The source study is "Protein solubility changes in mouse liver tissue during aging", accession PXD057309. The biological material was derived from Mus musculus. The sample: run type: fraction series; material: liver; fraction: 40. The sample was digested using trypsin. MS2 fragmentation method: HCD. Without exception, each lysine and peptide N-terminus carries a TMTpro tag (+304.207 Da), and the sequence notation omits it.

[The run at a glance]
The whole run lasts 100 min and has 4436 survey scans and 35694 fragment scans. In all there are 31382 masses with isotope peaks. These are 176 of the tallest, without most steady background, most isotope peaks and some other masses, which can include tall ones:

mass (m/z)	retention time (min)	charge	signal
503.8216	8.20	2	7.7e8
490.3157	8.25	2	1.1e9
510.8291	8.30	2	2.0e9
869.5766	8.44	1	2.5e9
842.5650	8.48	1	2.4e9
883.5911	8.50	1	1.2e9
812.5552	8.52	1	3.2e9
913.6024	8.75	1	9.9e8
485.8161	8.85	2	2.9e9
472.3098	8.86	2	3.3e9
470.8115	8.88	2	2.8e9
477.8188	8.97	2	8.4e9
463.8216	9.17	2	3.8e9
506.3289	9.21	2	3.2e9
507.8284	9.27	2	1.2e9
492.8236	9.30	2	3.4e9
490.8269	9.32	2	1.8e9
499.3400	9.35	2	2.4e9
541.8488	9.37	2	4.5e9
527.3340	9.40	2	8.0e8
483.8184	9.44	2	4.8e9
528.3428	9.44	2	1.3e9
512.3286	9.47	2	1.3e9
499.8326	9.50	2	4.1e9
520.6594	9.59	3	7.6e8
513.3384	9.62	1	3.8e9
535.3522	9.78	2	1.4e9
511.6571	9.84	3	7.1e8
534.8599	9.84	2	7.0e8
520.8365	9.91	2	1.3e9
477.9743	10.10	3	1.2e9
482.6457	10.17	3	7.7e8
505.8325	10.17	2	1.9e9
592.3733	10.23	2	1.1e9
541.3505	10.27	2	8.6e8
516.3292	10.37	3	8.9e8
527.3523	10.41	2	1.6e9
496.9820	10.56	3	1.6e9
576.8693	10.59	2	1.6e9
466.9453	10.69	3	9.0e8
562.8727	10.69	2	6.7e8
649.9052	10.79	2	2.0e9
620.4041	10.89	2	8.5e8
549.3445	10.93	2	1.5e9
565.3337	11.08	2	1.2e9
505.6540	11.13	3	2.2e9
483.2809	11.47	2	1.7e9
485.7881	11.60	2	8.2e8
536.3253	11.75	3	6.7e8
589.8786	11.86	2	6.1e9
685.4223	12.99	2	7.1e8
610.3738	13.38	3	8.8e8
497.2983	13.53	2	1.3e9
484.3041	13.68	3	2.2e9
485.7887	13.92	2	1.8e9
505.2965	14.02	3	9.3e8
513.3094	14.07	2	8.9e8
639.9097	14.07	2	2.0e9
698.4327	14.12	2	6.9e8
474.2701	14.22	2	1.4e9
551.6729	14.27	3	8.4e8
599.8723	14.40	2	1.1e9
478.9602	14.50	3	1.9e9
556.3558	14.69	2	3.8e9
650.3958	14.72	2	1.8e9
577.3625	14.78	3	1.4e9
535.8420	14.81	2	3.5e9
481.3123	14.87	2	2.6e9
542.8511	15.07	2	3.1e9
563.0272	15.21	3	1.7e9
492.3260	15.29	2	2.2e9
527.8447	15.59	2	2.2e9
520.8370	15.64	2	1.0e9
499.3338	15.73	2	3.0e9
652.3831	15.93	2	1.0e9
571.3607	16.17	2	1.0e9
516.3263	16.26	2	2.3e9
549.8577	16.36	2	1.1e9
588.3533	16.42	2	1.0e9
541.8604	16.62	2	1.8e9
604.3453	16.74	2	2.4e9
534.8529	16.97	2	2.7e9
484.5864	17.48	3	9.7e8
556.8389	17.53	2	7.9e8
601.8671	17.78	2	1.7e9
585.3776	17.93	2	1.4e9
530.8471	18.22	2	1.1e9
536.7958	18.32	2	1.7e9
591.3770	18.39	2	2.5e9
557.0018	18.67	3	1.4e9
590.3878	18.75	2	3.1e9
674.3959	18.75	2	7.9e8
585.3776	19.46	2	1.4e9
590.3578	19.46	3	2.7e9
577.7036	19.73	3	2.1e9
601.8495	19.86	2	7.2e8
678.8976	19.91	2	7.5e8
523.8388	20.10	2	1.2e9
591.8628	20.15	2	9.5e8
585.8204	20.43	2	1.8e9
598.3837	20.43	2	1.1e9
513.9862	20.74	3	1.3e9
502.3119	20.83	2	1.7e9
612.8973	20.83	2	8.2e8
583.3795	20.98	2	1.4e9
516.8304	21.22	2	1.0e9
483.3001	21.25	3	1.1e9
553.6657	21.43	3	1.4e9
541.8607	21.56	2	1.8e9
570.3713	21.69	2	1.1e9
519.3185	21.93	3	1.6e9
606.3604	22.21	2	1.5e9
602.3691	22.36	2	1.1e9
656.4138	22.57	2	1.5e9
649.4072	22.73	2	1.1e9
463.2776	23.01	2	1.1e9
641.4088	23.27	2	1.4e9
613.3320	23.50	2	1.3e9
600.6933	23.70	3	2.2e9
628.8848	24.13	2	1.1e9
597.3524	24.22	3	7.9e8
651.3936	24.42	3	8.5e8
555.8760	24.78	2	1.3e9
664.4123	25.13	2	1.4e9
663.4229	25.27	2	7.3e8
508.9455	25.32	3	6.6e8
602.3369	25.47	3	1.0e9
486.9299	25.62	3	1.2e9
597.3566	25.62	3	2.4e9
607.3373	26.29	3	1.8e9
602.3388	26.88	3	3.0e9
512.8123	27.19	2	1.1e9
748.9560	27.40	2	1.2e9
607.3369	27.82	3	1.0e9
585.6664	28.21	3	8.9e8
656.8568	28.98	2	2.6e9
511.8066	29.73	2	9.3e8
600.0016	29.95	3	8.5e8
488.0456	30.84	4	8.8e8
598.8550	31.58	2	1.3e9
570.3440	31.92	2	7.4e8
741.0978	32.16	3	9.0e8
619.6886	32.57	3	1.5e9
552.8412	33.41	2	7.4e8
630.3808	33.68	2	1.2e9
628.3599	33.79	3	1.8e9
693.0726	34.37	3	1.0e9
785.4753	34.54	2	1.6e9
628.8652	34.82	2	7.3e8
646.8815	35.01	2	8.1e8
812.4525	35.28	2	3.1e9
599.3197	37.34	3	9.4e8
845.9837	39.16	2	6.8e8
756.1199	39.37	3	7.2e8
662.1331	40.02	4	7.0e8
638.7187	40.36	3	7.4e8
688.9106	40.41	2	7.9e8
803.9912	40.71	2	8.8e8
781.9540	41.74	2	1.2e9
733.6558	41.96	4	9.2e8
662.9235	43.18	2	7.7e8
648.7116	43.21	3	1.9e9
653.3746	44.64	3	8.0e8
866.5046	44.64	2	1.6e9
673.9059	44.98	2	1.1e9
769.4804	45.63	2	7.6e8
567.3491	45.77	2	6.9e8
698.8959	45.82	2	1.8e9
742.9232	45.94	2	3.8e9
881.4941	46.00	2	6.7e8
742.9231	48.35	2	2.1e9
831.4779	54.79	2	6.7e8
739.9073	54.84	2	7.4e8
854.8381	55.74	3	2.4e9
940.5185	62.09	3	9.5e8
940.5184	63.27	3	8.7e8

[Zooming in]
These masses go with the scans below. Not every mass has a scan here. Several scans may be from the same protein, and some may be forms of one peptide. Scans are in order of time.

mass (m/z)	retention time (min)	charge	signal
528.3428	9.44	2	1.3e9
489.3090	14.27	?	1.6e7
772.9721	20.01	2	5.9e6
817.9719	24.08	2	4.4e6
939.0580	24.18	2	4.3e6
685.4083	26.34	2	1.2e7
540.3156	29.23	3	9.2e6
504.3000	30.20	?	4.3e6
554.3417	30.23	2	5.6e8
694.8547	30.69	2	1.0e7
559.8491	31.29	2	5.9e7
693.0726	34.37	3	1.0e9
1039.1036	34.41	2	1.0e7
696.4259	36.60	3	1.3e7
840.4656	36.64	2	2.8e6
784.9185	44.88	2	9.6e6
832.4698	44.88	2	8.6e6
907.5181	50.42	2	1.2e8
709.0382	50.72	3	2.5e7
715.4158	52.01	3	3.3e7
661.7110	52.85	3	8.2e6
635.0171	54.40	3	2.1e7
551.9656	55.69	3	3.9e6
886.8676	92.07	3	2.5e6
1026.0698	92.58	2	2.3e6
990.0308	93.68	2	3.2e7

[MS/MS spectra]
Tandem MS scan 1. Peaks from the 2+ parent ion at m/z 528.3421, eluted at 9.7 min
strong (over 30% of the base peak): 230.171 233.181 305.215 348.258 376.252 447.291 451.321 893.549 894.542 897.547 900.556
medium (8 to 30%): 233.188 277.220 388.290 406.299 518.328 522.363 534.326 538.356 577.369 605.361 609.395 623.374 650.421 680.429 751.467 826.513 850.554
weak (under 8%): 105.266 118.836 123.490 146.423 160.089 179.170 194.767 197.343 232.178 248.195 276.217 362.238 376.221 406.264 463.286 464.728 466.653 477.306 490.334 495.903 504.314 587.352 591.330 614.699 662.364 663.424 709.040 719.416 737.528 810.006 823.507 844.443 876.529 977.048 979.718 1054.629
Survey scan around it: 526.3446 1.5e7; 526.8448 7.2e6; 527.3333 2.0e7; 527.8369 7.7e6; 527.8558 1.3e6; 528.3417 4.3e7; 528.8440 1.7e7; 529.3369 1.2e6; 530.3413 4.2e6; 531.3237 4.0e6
Best match: not identified

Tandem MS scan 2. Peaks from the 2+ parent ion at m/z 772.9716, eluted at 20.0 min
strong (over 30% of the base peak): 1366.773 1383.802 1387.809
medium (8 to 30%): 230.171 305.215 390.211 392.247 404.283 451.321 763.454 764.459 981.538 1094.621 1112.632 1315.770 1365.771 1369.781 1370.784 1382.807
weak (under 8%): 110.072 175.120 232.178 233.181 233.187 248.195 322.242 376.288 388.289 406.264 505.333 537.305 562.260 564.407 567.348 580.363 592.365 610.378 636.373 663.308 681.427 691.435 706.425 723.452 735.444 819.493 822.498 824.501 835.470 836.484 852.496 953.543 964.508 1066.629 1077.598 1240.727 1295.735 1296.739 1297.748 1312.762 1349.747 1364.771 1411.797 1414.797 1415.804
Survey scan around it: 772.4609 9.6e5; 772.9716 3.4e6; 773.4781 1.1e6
Best match: VYREELK
Certainty: 98%
From: Annexin A1 (Anxa1, P10107)
Peak annotations: 981.538 is b5; 764.459 is precursor-17^2; 305.215 is tag ion; 451.321 is y1; 404.283 is b1; 1094.621 is b6; 723.452 is b3; 964.508 is b5-17; 953.543 is a5; 835.470 is b4-17; 376.288 is a1; 824.501 is a4; 852.496 is b4; 1077.598 is b6-17; 564.407 is y2; 567.348 is b2; 1066.629 is a6; 822.498 is y4; 706.425 is b3-17

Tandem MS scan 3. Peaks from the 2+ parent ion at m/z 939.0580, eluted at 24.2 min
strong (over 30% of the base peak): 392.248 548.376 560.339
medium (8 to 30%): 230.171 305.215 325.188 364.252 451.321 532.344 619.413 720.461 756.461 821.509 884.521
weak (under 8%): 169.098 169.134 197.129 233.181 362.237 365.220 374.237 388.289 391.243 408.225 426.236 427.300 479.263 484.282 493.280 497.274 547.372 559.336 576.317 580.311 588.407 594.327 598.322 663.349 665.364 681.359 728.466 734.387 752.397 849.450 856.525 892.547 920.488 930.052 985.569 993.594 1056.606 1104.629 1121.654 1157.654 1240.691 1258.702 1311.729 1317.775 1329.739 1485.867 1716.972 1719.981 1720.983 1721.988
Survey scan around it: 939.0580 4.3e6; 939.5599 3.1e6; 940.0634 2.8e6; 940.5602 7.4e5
Best match: SPAPVQTATTAPK
Certainty: 99%
From: Eukaryotic translation initiation factor 4 gamma 3 (Eif4g3, Q80XI3)
Peak annotations: 548.376 is y2; 392.248 is b1; 560.339 is b3; 619.413 is y3; 756.461 is b5; 532.344 is a3; 325.188 is PVQ internal; 821.509 is y5; 720.461 is y4; 305.215 is tag ion; 451.321 is y1; 884.521 is b6; 364.252 is a1; 892.547 is y6; 993.594 is y7; 1317.775 is y10; 728.466 is a5; 1329.739 is b11; 985.569 is b7; 1056.606 is b8; 1485.867 is y12; 1311.729 is b11-18; 1240.691 is b10-18; 1258.702 is b10; 169.134 is PV-28 internal; 1157.654 is b9; 497.274 is PVQTA internal; 426.236 is PVQT internal; 1121.654 is y8; 365.220 is PAPV internal; 169.098 is PA internal; 493.280 is PAPVQ internal; 197.129 is PV internal; 594.327 is PAPVQT internal; 930.052 is precursor-18^2; 1104.629 is y8-17; 856.525 is a6; 598.322 is PVQTAT internal

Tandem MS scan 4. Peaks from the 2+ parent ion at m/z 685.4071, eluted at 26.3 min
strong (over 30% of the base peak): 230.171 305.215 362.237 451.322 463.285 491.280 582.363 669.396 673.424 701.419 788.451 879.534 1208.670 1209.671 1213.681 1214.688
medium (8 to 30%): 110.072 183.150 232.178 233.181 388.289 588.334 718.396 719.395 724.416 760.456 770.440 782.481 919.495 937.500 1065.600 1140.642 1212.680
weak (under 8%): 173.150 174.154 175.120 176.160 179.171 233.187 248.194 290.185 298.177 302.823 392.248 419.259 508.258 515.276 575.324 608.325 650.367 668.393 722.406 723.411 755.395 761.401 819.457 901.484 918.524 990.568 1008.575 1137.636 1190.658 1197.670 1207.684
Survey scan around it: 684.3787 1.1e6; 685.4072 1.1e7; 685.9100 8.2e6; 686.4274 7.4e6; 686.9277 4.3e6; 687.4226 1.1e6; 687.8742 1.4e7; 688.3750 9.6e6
Best match: GEPISMK
Certainty: 99%
From: Cytochrome P450 3A25 (Cyp3a25, O09158)
Peak annotations: 491.280 is b2; 879.534 is y5; 451.322 is y1; 669.396 is y3; 701.419 is b4; 463.285 is a2; 305.215 is tag ion; 673.424 is a4; 582.363 is y2; 362.237 is b1; 788.451 is b5; 588.334 is b3; 919.495 is b6; 782.481 is y4; 770.440 is b5-18; 760.456 is a5; 901.484 is b6-18; 1008.575 is y6; 298.177 is PIS internal; 990.568 is y6-18

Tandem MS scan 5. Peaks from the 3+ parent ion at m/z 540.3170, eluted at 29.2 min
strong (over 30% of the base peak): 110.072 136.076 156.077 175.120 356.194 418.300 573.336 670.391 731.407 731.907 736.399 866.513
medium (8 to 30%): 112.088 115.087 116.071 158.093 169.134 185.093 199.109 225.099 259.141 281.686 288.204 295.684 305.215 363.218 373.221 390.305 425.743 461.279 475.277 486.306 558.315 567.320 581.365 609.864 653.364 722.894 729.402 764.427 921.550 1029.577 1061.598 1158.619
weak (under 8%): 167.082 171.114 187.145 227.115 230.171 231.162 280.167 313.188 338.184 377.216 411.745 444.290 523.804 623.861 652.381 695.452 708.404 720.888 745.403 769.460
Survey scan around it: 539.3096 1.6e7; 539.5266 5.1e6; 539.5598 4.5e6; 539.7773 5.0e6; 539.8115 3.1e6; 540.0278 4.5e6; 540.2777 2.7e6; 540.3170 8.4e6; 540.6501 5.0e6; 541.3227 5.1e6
Best match: REYPVPSLPTR
Certainty: 99%
From: Hematopoietic lineage cell-specific protein (Hcls1, P49710)
Peak annotations: 670.391 is y6; 175.120 is y1; 356.194 is y3-17; 866.513 is y8; 136.076 is immonium Y; 573.336 is y5; 736.399 is b3-17; 425.743 is b4^2; 567.320 is b7^2; 373.221 is y3; 1029.577 is y9; 1158.619 is y10; 475.277 is b5^2; 305.215 is tag ion; 295.684 is b2^2; 158.093 is y1-17; 112.088 is immonium R-17; 199.109 is PT internal; 185.093 is PS internal; 259.141 is y2-17; 653.364 is y6-17; 558.315 is b7-18^2; 486.306 is y4; 377.216 is b3^2; 523.804 is b6^2; 652.381 is y6-18; 171.114 is PT-28 internal; 167.082 is PS-18 internal; 231.162 is b1^2; 623.861 is b8^2; 769.460 is y7

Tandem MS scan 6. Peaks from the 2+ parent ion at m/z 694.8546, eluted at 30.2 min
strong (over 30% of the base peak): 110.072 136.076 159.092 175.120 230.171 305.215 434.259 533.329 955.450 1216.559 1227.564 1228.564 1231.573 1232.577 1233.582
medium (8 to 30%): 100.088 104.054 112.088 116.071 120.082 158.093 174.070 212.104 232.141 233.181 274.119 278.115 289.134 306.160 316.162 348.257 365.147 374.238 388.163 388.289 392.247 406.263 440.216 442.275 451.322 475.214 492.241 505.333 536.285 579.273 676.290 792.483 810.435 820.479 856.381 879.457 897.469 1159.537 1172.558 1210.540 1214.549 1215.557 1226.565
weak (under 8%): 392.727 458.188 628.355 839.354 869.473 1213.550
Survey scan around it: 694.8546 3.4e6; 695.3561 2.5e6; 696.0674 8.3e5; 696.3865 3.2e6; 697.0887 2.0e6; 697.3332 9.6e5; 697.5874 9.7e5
Best match: EVYNSWMR
Certainty: 99%
From: Peroxisomal trans-2-enoyl-CoA reductase (Pecr, Q99MZ7)
Peak annotations: 175.120 is y1; 159.092 is immonium W; 955.450 is y7; 305.215 is tag ion; 434.259 is b1; 136.076 is immonium Y; 533.329 is b2; 897.469 is b5; 289.134 is y2-17; 810.435 is b4; 158.093 is y1-17; 676.290 is y5-17; 579.273 is y4; 306.160 is y2; 856.381 is y6; 505.333 is a2; 492.241 is y3; 112.088 is immonium R-17; 879.457 is b5-18; 475.214 is y3-17; 406.263 is a1; 104.054 is immonium M; 388.163 is NSW internal; 365.147 is YNS internal; 869.473 is a5; 839.354 is y6-17

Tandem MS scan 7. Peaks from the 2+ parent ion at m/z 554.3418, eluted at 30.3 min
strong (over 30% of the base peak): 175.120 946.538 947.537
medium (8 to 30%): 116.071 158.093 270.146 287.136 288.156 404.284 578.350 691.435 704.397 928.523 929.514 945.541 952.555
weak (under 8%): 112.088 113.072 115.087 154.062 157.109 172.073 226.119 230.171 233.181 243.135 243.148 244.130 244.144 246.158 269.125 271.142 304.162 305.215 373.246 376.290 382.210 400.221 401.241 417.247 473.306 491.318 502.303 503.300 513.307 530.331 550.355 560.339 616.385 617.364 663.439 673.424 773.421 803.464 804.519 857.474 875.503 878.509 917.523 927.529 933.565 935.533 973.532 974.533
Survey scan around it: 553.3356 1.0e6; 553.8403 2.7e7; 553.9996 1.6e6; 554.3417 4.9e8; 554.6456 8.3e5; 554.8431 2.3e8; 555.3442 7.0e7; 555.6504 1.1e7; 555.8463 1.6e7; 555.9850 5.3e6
Best match: VSSLIER
Certainty: 99%
From: Protein disulfide-isomerase A5 (Pdia5, Q921X9)
Peak annotations: 175.120 is y1; 691.435 is b4; 578.350 is b3; 287.136 is y2-17; 404.284 is b1; 288.156 is SSL internal; 270.146 is SSL-18 internal; 704.397 is y6; 158.093 is y1-17; 112.088 is immonium R-17; 560.339 is b3-18; 804.519 is b5; 673.424 is b4-18; 663.439 is a4; 400.221 is y3-17; 304.162 is y2; 491.318 is b2; 417.247 is y3; 401.241 is SSLI internal; 617.364 is y5; 376.290 is a1; 305.215 is tag ion; 530.331 is y4; 550.355 is a3; 473.306 is b2-18; 933.565 is b6; 513.307 is y4-17; 157.109 is y1-18

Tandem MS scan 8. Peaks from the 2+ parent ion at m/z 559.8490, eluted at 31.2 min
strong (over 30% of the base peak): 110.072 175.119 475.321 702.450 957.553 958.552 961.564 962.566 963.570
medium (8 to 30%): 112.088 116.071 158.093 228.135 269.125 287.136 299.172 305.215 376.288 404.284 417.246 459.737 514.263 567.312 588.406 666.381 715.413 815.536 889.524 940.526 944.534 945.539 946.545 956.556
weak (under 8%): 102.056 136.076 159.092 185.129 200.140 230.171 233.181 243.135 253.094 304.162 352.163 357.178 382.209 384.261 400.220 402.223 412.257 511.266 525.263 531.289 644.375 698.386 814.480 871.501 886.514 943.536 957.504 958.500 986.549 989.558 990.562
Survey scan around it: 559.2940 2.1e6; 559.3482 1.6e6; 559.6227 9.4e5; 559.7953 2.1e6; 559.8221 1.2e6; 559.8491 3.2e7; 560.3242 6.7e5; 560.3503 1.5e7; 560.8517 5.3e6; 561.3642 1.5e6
Best match: VALNLER
Certainty: 99%
From: SPRY domain-containing protein 4 (Spryd4, Q91WK1)
Peak annotations: 175.119 is y1; 702.450 is b4; 475.321 is b2; 404.284 is b1; 588.406 is b3; 715.413 is y6; 158.093 is y1-17; 299.172 is ALN internal; 514.263 is y4-17; 376.288 is a1; 112.088 is immonium R-17; 305.215 is tag ion; 815.536 is b5; 287.136 is y2-17; 417.246 is y3; 531.289 is y4; 644.375 is y5; 412.257 is ALNL internal; 400.220 is y3-17; 357.178 is NLE internal; 304.162 is y2; 698.386 is y6-17; 102.056 is immonium E

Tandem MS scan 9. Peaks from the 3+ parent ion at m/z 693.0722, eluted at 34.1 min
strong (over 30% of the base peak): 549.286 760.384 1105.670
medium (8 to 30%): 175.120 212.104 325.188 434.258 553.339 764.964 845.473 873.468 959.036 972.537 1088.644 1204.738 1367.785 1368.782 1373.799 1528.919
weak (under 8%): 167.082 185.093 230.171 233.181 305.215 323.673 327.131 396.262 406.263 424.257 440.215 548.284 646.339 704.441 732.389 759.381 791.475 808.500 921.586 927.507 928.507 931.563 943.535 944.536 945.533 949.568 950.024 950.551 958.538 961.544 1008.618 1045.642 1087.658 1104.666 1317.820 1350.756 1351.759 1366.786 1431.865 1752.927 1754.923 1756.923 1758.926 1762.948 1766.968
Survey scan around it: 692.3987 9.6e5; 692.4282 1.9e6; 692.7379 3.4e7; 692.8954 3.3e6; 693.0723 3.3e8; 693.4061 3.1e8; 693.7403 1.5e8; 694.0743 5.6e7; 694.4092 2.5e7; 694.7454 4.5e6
Best match: EDPNLVPSISNKR
Certainty: 99%
From: Cytochrome c oxidase subunit 5B, mitochondrial (Cox5b, P19536)
Peak annotations: 1105.670 is y7; 549.286 is b2; 760.384 is b4; 212.104 is PN internal; 764.964 is y11^2; 325.188 is PNL internal; 873.468 is b5; 1088.644 is y7-17; 553.339 is y7^2; 1204.738 is y8; 434.258 is b1; 972.537 is b6; 1528.919 is y11; 845.473 is a5; 175.120 is y1; 945.533 is a6+i; 646.339 is b3; 944.536 is a6; 1087.658 is y7-18; 808.500 is y4; 1008.618 is y6; 327.131 is DPN internal; 732.389 is a4; 305.215 is tag ion; 440.215 is DPNL internal; 424.257 is PNLV internal; 1317.820 is y9; 791.475 is y4-17; 943.535 is b12-17^2; 931.563 is PSISNK internal; 406.263 is a1; 921.586 is y5; 1431.865 is y10; 704.441 is y3-17; 185.093 is PS internal; 167.082 is PS-18 internal

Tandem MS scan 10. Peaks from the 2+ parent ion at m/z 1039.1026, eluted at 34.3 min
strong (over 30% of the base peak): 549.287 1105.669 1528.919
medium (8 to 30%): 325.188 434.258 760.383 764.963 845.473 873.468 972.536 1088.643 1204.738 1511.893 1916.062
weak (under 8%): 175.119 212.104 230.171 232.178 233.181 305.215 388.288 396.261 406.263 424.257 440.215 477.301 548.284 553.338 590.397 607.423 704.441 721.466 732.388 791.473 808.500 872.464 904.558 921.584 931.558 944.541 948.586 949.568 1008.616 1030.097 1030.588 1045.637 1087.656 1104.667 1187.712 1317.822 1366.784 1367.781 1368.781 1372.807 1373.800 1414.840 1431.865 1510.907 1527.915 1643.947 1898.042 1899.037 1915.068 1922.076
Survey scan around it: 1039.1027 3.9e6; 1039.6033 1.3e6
Same neutral mass as scan 9, at another charge and at about the same time. The peaks in common include scan 9's y6, y7, y7^2, y8, y9, y10, y11 and y11^2.
Best match: EDPNLVPSISNKR
Certainty: 99%
From: Cytochrome c oxidase subunit 5B, mitochondrial (Cox5b, P19536)
Peak annotations: 549.287 is b2; 1528.919 is y11; 1105.669 is y7; 873.468 is b5; 434.258 is b1; 764.963 is y11^2; 1088.643 is y7-17; 972.536 is b6; 760.383 is b4; 1204.738 is y8; 845.473 is a5; 325.188 is PNL internal; 1511.893 is y11-17; 808.500 is y4; 175.119 is y1; 212.104 is PN internal; 305.215 is tag ion; 553.338 is y7^2; 406.263 is a1; 1317.822 is y9; 1030.588 is precursor-17^2; 1510.907 is y11-18; 931.558 is PSISNK internal; 944.541 is a6; 1643.947 is y12; 791.473 is y4-17; 704.441 is y3-17; 607.423 is y2; 1087.656 is y7-18; 1008.616 is y6; 424.257 is PNLV internal; 732.388 is a4; 721.466 is y3; 921.584 is y5; 1030.097 is precursor-18^2; 1431.865 is y10; 1187.712 is y8-17; 1414.840 is y10-17; 590.397 is y2-17; 440.215 is DPNL internal; 904.558 is y5-17

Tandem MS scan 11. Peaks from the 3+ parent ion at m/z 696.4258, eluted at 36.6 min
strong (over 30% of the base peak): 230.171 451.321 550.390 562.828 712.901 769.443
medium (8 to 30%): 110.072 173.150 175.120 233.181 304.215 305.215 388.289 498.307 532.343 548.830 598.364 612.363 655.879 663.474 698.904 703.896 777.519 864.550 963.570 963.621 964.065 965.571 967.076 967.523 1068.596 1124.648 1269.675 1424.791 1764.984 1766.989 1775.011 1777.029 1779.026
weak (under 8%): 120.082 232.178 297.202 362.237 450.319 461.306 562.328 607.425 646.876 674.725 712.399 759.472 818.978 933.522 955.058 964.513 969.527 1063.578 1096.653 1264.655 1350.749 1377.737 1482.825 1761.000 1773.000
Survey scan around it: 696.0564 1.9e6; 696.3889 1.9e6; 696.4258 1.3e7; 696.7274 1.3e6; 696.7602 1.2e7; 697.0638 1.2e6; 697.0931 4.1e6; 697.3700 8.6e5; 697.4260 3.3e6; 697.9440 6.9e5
Best match: KEEEVSNLVK
Certainty: 99%
From: Peroxisomal trans-2-enoyl-CoA reductase (Pecr, Q99MZ7)
Peak annotations: 451.321 is y1; 712.901 is b7^2; 550.390 is y2; 562.828 is b4^2; 769.443 is b8^2; 305.215 is tag ion; 612.363 is b5^2; 864.550 is y5; 703.896 is b7-18^2; 655.879 is b6^2; 777.519 is y4; 663.474 is y3; 498.307 is b3^2; 1124.648 is b4; 1424.791 is b7; 963.621 is y6; 818.978 is b9^2; 1350.749 is y9; 646.876 is b6-18^2; 1096.653 is a4

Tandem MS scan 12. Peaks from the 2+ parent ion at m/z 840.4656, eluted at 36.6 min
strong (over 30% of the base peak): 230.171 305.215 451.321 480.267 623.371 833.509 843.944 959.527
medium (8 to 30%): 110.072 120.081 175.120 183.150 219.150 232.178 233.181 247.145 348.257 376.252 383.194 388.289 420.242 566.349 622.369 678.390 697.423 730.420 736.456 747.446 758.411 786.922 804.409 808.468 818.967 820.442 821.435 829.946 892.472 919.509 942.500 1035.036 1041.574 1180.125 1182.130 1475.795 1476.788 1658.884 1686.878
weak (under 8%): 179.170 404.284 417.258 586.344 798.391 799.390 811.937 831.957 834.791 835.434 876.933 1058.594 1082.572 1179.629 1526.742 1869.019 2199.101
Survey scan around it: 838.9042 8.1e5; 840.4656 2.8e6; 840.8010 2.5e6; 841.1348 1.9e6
Best match: DAESLVYM[+15.9949]K
Certainty: 90%
From: Protein arginine methyltransferase NDUFAF7, mitochondrial (Ndufaf7, Q9CWG8)
Peak annotations: 451.321 is y1; 305.215 is tag ion; 808.468 is precursor-64^2; 420.242 is b1; 919.509 is b6; 820.442 is b5; 697.423 is y3-64; 1082.572 is b7; 831.957 is precursor-17^2

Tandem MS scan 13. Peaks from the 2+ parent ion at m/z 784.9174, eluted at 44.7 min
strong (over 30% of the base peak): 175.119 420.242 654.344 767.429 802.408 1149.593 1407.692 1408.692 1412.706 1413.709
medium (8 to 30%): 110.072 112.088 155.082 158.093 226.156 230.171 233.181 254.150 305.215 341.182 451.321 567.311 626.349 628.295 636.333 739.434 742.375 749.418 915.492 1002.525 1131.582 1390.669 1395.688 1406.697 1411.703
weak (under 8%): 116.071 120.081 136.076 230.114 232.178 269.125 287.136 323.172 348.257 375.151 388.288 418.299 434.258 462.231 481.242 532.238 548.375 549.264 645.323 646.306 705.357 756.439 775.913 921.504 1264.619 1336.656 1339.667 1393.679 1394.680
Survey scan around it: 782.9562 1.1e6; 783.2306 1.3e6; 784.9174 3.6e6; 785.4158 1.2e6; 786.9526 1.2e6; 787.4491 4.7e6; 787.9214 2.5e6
Best match: DFSIPGVSSAER
Certainty: 99%
From: Acyl-CoA dehydrogenase family member 11 (Acad11, Q80XL6)
Peak annotations: 1149.593 is y11; 802.408 is y8; 175.119 is y1; 654.344 is b3; 767.429 is b4; 420.242 is b1; 305.215 is tag ion; 739.434 is a4; 1002.525 is y10; 567.311 is b2; 915.492 is y9; 636.333 is b3-18; 158.093 is y1-17; 155.082 is PG internal; 341.182 is PGVS internal; 1131.582 is y11-18; 749.418 is b4-18; 254.150 is PGV internal; 626.349 is a3; 112.088 is immonium R-17; 921.504 is b6; 120.081 is immonium F; 549.264 is y5; 287.136 is y2-17; 462.231 is y4; 775.913 is precursor-18^2; 705.357 is y7; 375.151 is SSAE internal; 532.238 is y5-17

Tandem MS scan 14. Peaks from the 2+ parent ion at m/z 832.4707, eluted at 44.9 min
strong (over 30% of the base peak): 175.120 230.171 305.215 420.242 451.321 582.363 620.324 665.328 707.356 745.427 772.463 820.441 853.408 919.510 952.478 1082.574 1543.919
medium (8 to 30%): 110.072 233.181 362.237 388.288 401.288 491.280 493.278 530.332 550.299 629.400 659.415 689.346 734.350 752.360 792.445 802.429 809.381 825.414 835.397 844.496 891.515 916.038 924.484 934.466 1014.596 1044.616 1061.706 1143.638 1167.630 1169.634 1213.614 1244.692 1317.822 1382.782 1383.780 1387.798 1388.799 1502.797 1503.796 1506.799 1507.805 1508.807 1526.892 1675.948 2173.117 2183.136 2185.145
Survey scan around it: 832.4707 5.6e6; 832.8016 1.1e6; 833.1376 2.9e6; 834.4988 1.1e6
Compared with scan 12, this peptide measures about 15.99 Da lighter. The peaks in common include that scan's b1, b5, b6, b7 and y1.
Best match: DAESLVYMK
Certainty: 99%
From: Protein arginine methyltransferase NDUFAF7, mitochondrial (Ndufaf7, Q9CWG8)
Peak annotations: 919.510 is b6; 820.441 is b5; 745.427 is y3; 451.321 is y1; 707.356 is b4; 420.242 is b1; 1082.574 is b7; 582.363 is y2; 620.324 is b3; 305.215 is tag ion; 844.496 is y4; 802.429 is b5-18; 792.445 is a5; 491.280 is b2; 1244.692 is y8; 1044.616 is y6; 689.346 is b4-18; 1213.614 is b8; 891.515 is a6

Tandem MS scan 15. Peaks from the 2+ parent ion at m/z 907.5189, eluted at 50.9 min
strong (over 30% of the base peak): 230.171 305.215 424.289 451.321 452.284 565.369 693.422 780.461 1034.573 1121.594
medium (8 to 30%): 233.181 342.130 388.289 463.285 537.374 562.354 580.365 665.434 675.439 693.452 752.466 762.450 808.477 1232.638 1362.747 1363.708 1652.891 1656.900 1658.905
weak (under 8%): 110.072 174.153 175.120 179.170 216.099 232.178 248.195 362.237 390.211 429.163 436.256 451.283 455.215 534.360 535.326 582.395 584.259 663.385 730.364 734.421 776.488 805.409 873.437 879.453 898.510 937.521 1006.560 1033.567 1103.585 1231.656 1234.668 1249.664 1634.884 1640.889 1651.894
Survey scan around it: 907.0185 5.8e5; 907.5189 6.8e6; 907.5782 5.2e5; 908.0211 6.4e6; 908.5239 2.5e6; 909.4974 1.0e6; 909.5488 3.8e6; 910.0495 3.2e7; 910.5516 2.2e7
Best match: FIQSPEDLEK
Certainty: 99%
From: Glutathione S-transferase A1 (Gsta1, P13745) (or a close relative)
Peak annotations: 452.284 is b1; 1034.573 is y6; 565.369 is b2; 451.321 is y1; 780.461 is b4; 693.422 is b3; 1121.594 is b7; 305.215 is tag ion; 424.289 is a1; 562.354 is y2-18; 580.365 is y2; 675.439 is y3-18; 693.452 is y3; 808.477 is y4; 537.374 is a2; 752.466 is a4; 342.130 is PED internal; 665.434 is a3; 762.450 is b4-18; 1232.638 is y8-17; 1363.708 is b9; 1362.747 is y9; 1249.664 is y8; 1234.668 is b8; 584.259 is PEDLE internal; 1006.560 is b6; 429.163 is SPED internal; 937.521 is y5; 455.215 is PEDL internal; 216.099 is QS internal; 1231.656 is y8-18; 898.510 is precursor-18^2

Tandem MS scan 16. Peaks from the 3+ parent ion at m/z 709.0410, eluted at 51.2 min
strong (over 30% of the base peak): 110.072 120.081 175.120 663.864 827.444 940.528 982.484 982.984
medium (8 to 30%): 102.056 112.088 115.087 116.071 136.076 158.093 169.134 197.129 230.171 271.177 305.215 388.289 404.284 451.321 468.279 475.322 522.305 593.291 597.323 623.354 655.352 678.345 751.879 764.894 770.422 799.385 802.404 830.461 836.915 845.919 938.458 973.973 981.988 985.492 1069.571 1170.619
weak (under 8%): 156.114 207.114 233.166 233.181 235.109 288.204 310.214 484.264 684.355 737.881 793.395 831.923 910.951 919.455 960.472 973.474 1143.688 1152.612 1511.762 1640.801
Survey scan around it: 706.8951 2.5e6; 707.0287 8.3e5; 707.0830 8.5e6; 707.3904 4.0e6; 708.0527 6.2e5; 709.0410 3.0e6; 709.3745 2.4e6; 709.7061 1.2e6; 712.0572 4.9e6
Best match: YESDRTELGFTSFIR
Certainty: 99%
From: Protein disulfide-isomerase A5 (Pdia5, Q921X9)
Peak annotations: 175.120 is y1; 120.081 is immonium F; 663.864 is y11^2; 827.444 is y7; 940.528 is y8; 136.076 is immonium Y; 1170.619 is y10; 764.894 is y13^2; 1069.571 is y9; 305.215 is tag ion; 678.345 is b9^2; 271.177 is y2-17; 836.915 is b12-18^2; 158.093 is y1-17; 845.919 is b12^2; 597.323 is b2; 799.385 is b4; 112.088 is immonium R-17; 623.354 is y5; 522.305 is y4; 102.056 is immonium E; 655.352 is y11-17^2; 751.879 is b10^2; 770.422 is y6; 593.291 is b7^2; 468.279 is b1; 802.404 is b11^2; 938.458 is b5-17; 288.204 is y2; 1511.762 is y13-17; 1640.801 is y14-17; 1152.612 is y10-18; 919.455 is b13^2; 235.109 is SF internal; 684.355 is b3; 207.114 is SF-28 internal; 793.395 is b11-18^2

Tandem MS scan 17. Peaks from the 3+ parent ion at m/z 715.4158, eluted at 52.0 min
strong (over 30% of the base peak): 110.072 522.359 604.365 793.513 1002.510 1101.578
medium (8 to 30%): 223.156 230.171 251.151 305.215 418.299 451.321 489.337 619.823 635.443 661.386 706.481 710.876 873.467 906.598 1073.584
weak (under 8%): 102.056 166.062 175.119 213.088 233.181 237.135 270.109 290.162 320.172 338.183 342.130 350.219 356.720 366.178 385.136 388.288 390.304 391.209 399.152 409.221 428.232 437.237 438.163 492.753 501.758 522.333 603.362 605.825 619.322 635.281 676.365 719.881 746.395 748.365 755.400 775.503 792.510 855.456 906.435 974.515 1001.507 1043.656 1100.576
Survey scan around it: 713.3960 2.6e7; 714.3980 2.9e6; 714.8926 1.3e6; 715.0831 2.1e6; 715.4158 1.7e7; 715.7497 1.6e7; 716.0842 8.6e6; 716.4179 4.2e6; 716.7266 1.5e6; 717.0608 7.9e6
Best match: LADGPDEVHLSAIAK
Certainty: 99%
From: Acyl-CoA dehydrogenase family member 11 (Acad11, Q80XL6)
Peak annotations: 110.072 is immonium H; 1101.578 is b8; 1002.510 is b7; 604.365 is b3; 793.513 is y5; 522.359 is y2; 451.321 is y1; 873.467 is b6; 661.386 is b4; 619.823 is b9^2; 418.299 is b1; 635.443 is y3; 706.481 is y4; 489.337 is b2; 906.598 is y6; 251.151 is HL internal; 710.876 is b11-18^2; 223.156 is HL-28 internal; 1073.584 is a8; 305.215 is tag ion; 719.881 is b11^2; 974.515 is a7; 676.365 is b10^2; 342.130 is PDE internal; 213.088 is PD internal; 102.056 is immonium E; 1043.656 is y7; 270.109 is DGP internal; 237.135 is VH internal; 390.304 is a1; 746.395 is b12-18^2; 338.183 is HLS internal; 855.456 is b6-18; 366.178 is EVH internal; 409.221 is HLSA internal; 522.333 is y7^2; 385.136 is DGPD internal; 320.172 is HLS-18 internal; 399.152 is GPDE internal; 755.400 is b12^2; 350.219 is VHL internal; 775.503 is y5-18

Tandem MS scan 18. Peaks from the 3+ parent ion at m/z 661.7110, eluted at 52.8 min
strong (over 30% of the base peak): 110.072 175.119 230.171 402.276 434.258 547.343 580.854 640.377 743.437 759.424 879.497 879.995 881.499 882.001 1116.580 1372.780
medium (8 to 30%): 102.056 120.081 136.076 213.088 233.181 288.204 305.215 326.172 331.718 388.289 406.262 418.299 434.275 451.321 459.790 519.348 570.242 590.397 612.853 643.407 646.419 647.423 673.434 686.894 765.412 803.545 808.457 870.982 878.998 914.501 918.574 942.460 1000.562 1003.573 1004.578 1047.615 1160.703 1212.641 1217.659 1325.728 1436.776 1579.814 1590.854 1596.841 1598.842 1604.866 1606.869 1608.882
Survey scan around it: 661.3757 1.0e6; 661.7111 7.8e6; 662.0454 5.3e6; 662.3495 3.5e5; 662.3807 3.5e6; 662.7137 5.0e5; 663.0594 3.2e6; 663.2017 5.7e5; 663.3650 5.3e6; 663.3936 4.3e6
Best match: ELPDLEDLM[+15.9949]KR
Certainty: 98%
From: Glyoxalase domain-containing protein 4 (Glod4, Q9CPV4)
Peak annotations: 434.258 is b1; 547.343 is b2; 759.424 is b4; 640.377 is precursor-64^3; 1372.780 is y9-64; 175.119 is y1; 402.276 is y4-64^2; 580.854 is y7-64^2; 1116.580 is b7; 305.215 is tag ion; 434.275 is y4^2; 803.545 is y4-64; 570.242 is PDLED internal; 918.574 is y5-64; 1160.703 is y7-64; 519.348 is a2; 406.262 is a1; 590.397 is y2-17; 1436.776 is y9; 612.853 is y7^2; 326.172 is LPD internal; 1047.615 is y6-64; 102.056 is immonium E; 808.457 is DLM[+15.9949]K internal

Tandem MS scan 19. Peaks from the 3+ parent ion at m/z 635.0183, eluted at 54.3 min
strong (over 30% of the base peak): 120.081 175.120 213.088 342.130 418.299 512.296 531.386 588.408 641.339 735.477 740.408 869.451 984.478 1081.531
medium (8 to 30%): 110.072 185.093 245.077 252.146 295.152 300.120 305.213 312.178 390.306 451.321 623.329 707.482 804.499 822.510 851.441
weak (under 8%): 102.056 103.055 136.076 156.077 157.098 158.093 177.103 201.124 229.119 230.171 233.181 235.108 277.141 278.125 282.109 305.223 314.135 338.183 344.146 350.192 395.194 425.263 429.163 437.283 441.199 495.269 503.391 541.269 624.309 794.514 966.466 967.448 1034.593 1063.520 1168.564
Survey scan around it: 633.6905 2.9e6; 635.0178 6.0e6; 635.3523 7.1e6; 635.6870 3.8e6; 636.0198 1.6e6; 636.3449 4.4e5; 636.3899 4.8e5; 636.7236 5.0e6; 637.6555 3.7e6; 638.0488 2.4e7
Best match: IIGFSPDEVESIHR
Certainty: 99%
From: Unconventional myosin-Ig (Myo1g, Q5SUA5)
Peak annotations: 588.408 is b3; 120.081 is immonium F; 418.299 is b1; 641.339 is y5; 175.120 is y1; 213.088 is PD internal; 735.477 is b4; 512.296 is y4; 984.478 is y8; 1081.531 is y9; 740.408 is y6; 531.386 is b2; 869.451 is y7; 342.130 is PDE internal; 822.510 is b5; 110.072 is immonium H; 707.482 is a4; 185.093 is SP internal; 390.306 is a1; 312.178 is y2; 295.152 is y2-17; 305.213 is tag ion; 851.441 is y7-18; 300.120 is SPD internal; 804.499 is b5-18; 245.077 is DE internal; 623.329 is y5-18; 794.514 is a5; 425.263 is y3; 441.199 is PDEV internal; 157.098 is SP-28 internal; 1168.564 is y10; 102.056 is immonium E; 541.269 is y9^2; 201.124 is SI internal; 429.163 is SPDE internal; 158.093 is y1-17; 495.269 is y4-17; 967.448 is y8-17; 235.108 is FS internal; 1034.593 is b7; 229.119 is EV internal; 966.466 is y8-18; 282.109 is SPD-18 internal; 338.183 is SIH internal; 1063.520 is y9-18; 624.309 is y5-17; 503.391 is a2; 344.146 is DEV internal

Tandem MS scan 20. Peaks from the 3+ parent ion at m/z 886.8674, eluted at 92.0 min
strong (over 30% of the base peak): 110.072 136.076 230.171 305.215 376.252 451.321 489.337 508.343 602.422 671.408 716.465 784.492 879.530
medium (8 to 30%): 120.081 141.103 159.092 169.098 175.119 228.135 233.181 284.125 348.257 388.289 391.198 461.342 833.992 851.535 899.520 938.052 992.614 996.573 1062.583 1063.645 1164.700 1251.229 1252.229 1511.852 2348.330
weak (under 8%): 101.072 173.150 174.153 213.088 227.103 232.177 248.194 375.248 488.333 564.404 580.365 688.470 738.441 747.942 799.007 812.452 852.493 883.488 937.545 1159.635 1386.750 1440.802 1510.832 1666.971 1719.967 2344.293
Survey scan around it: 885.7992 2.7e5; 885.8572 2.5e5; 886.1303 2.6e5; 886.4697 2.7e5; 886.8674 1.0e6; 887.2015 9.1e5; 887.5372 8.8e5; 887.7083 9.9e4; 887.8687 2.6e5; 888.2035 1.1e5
Best match: AILNYIATKYDLYGK
Certainty: 99%
From: Glutathione S-transferase A1 (Gsta1, P13745) (or a close relative)
Peak annotations: 376.252 is b1; 489.337 is b2; 716.465 is b4; 508.343 is y2; 451.321 is y1; 879.530 is b5; 305.215 is tag ion; 784.492 is y4; 602.422 is b3; 671.408 is y3; 136.076 is immonium Y; 992.614 is b6; 938.052 is b11^2; 1062.583 is y6; 348.257 is a1; 899.520 is y5; 1063.645 is b7; 851.535 is a5; 461.342 is a2; 833.992 is y9^2; 228.135 is LN internal; 391.198 is LNY internal; 1164.700 is b8; 799.007 is b9^2; 1666.971 is y9; 812.452 is TKYD internal; 688.470 is a4; 747.942 is y7^2

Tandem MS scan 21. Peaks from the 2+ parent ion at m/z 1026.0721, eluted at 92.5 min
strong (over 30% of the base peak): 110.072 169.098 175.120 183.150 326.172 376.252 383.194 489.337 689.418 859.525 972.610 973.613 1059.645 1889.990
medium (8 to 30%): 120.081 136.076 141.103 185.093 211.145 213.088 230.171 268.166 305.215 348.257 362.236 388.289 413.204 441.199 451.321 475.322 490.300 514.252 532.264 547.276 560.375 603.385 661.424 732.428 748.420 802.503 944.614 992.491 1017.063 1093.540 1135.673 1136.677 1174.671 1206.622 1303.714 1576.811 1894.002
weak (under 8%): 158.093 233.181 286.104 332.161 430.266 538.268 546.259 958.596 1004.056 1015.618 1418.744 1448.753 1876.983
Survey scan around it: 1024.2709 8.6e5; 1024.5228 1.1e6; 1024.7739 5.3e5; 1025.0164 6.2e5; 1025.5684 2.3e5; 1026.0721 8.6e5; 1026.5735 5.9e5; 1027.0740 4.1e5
Best match: GLGTDEDTLIEILTTR
Certainty: 99%
From: Annexin A1 (Anxa1, P10107)
Peak annotations: 1059.645 is y9; 175.120 is y1; 1303.714 is y11; 603.385 is y5; 305.215 is tag ion; 362.236 is b1; 748.420 is b5; 475.322 is b2; 992.491 is b7; 1206.622 is b9; 1174.671 is y10; 490.300 is y4; 1576.811 is y14; 1093.540 is b8; 732.428 is y6; 1017.063 is precursor-18^2; 1448.753 is b11; 158.093 is y1-17; 958.596 is y8; 1418.744 is y12

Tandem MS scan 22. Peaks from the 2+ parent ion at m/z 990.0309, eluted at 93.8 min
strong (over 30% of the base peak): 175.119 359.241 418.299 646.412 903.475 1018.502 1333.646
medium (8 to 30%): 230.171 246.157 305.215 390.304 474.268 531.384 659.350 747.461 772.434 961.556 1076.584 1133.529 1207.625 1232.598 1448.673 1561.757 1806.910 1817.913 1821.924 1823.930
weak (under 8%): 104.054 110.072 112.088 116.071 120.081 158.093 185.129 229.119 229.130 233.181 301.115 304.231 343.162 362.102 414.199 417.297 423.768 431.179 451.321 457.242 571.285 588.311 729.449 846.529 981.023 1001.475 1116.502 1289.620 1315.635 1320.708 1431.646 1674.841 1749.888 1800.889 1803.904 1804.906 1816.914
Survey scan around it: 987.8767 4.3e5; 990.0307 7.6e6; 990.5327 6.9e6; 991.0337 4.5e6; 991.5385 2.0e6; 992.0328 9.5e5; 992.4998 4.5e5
Best match: LLDTVDDMLANDIAR
Certainty: 99%
From: EH domain-containing protein 1 (Ehd1, Q9WVK4)
Peak annotations: 903.475 is y8; 359.241 is y3; 1018.502 is y9; 1333.646 is y12; 418.299 is b1; 175.119 is y1; 646.412 is b3; 1076.584 is b7; 305.215 is tag ion; 390.304 is a1; 1561.757 is y14; 1448.673 is y13; 1133.529 is y10; 531.384 is b2; 747.461 is b4; 659.350 is y6; 1207.625 is b8; 1232.598 is y11; 961.556 is b6; 474.268 is y4; 246.157 is y2; 772.434 is y7; 158.093 is y1-17; 229.130 is y2-17; 571.285 is y5-17; 414.199 is LAND internal; 846.529 is b5; 301.115 is AND internal; 588.311 is y5; 104.054 is immonium M; 457.242 is y4-17; 1001.475 is y9-17; 1320.708 is b9; 112.088 is immonium R-17; 981.023 is precursor-18^2; 1116.502 is y10-17; 1315.635 is y12-18; 729.449 is b4-18; 185.129 is LA internal; 343.162 is NDI internal; 1431.646 is y13-17; 362.102 is DDM internal; 229.119 is LD internal; 431.179 is DTVD internal

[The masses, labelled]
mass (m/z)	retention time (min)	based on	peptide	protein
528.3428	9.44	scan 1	not assigned	-
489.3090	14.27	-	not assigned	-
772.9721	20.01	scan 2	VYREELK	Anxa1
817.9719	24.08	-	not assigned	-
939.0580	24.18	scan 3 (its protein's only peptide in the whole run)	SPAPVQTATTAPK	Eif4g3 (rests on one peptide)
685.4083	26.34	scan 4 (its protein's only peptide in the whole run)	GEPISMK	Cyp3a25 (rests on one peptide)
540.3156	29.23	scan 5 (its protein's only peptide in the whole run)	REYPVPSLPTR	Hcls1 (rests on one peptide)
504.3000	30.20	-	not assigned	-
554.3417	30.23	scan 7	VSSLIER	Pdia5
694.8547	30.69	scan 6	EVYNSWMR	Pecr
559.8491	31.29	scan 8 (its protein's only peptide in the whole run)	VALNLER	Spryd4 (rests on one peptide)
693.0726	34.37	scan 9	EDPNLVPSISNKR	Cox5b
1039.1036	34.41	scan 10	EDPNLVPSISNKR	Cox5b
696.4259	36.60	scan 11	KEEEVSNLVK	Pecr
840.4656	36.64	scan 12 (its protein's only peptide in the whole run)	DAESLVYM[+15.9949]K	Ndufaf7 (rests on one peptide)
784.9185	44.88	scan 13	DFSIPGVSSAER	Acad11
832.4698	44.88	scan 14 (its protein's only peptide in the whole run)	DAESLVYMK	Ndufaf7 (rests on one peptide)
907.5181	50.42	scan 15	FIQSPEDLEK	Gsta1 (or a close relative)
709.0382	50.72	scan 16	YESDRTELGFTSFIR	Pdia5
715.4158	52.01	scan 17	LADGPDEVHLSAIAK	Acad11
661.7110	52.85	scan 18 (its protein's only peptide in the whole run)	ELPDLEDLM[+15.9949]KR	Glod4 (rests on one peptide)
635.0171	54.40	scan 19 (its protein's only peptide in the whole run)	IIGFSPDEVESIHR	Myo1g (rests on one peptide)
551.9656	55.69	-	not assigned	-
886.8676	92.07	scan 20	AILNYIATKYDLYGK	Gsta1 (or a close relative)
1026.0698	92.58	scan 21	GLGTDEDTLIEILTTR	Anxa1
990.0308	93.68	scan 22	LLDTVDDMLANDIAR	Ehd1

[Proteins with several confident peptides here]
- Scans 2 and 21: 2 peptides of Annexin A1 (Anxa1, P10107). These scans cover residues 129-144 and 155-161 of its 346 residues.
- Scans 6 and 11: 2 peptides of Peroxisomal trans-2-enoyl-CoA reductase (Pecr, Q99MZ7). These scans cover residues 83-92 and 141-148 of its 303 residues.
- Scans 7 and 16: 2 peptides of Protein disulfide-isomerase A5 (Pdia5, Q921X9). These scans cover residues 24-30 and 486-500 of its 517 residues.
- Scans 13 and 17: 2 peptides of Acyl-CoA dehydrogenase family member 11 (Acad11, Q80XL6). These scans cover residues 129-140 and 751-765 of its 779 residues.
- Scans 15 and 20: 2 peptides of Glutathione S-transferase A1 (Gsta1, P13745). These scans cover residues 34-43 and 70-84 of its 223 residues. Each could also come from a close relative.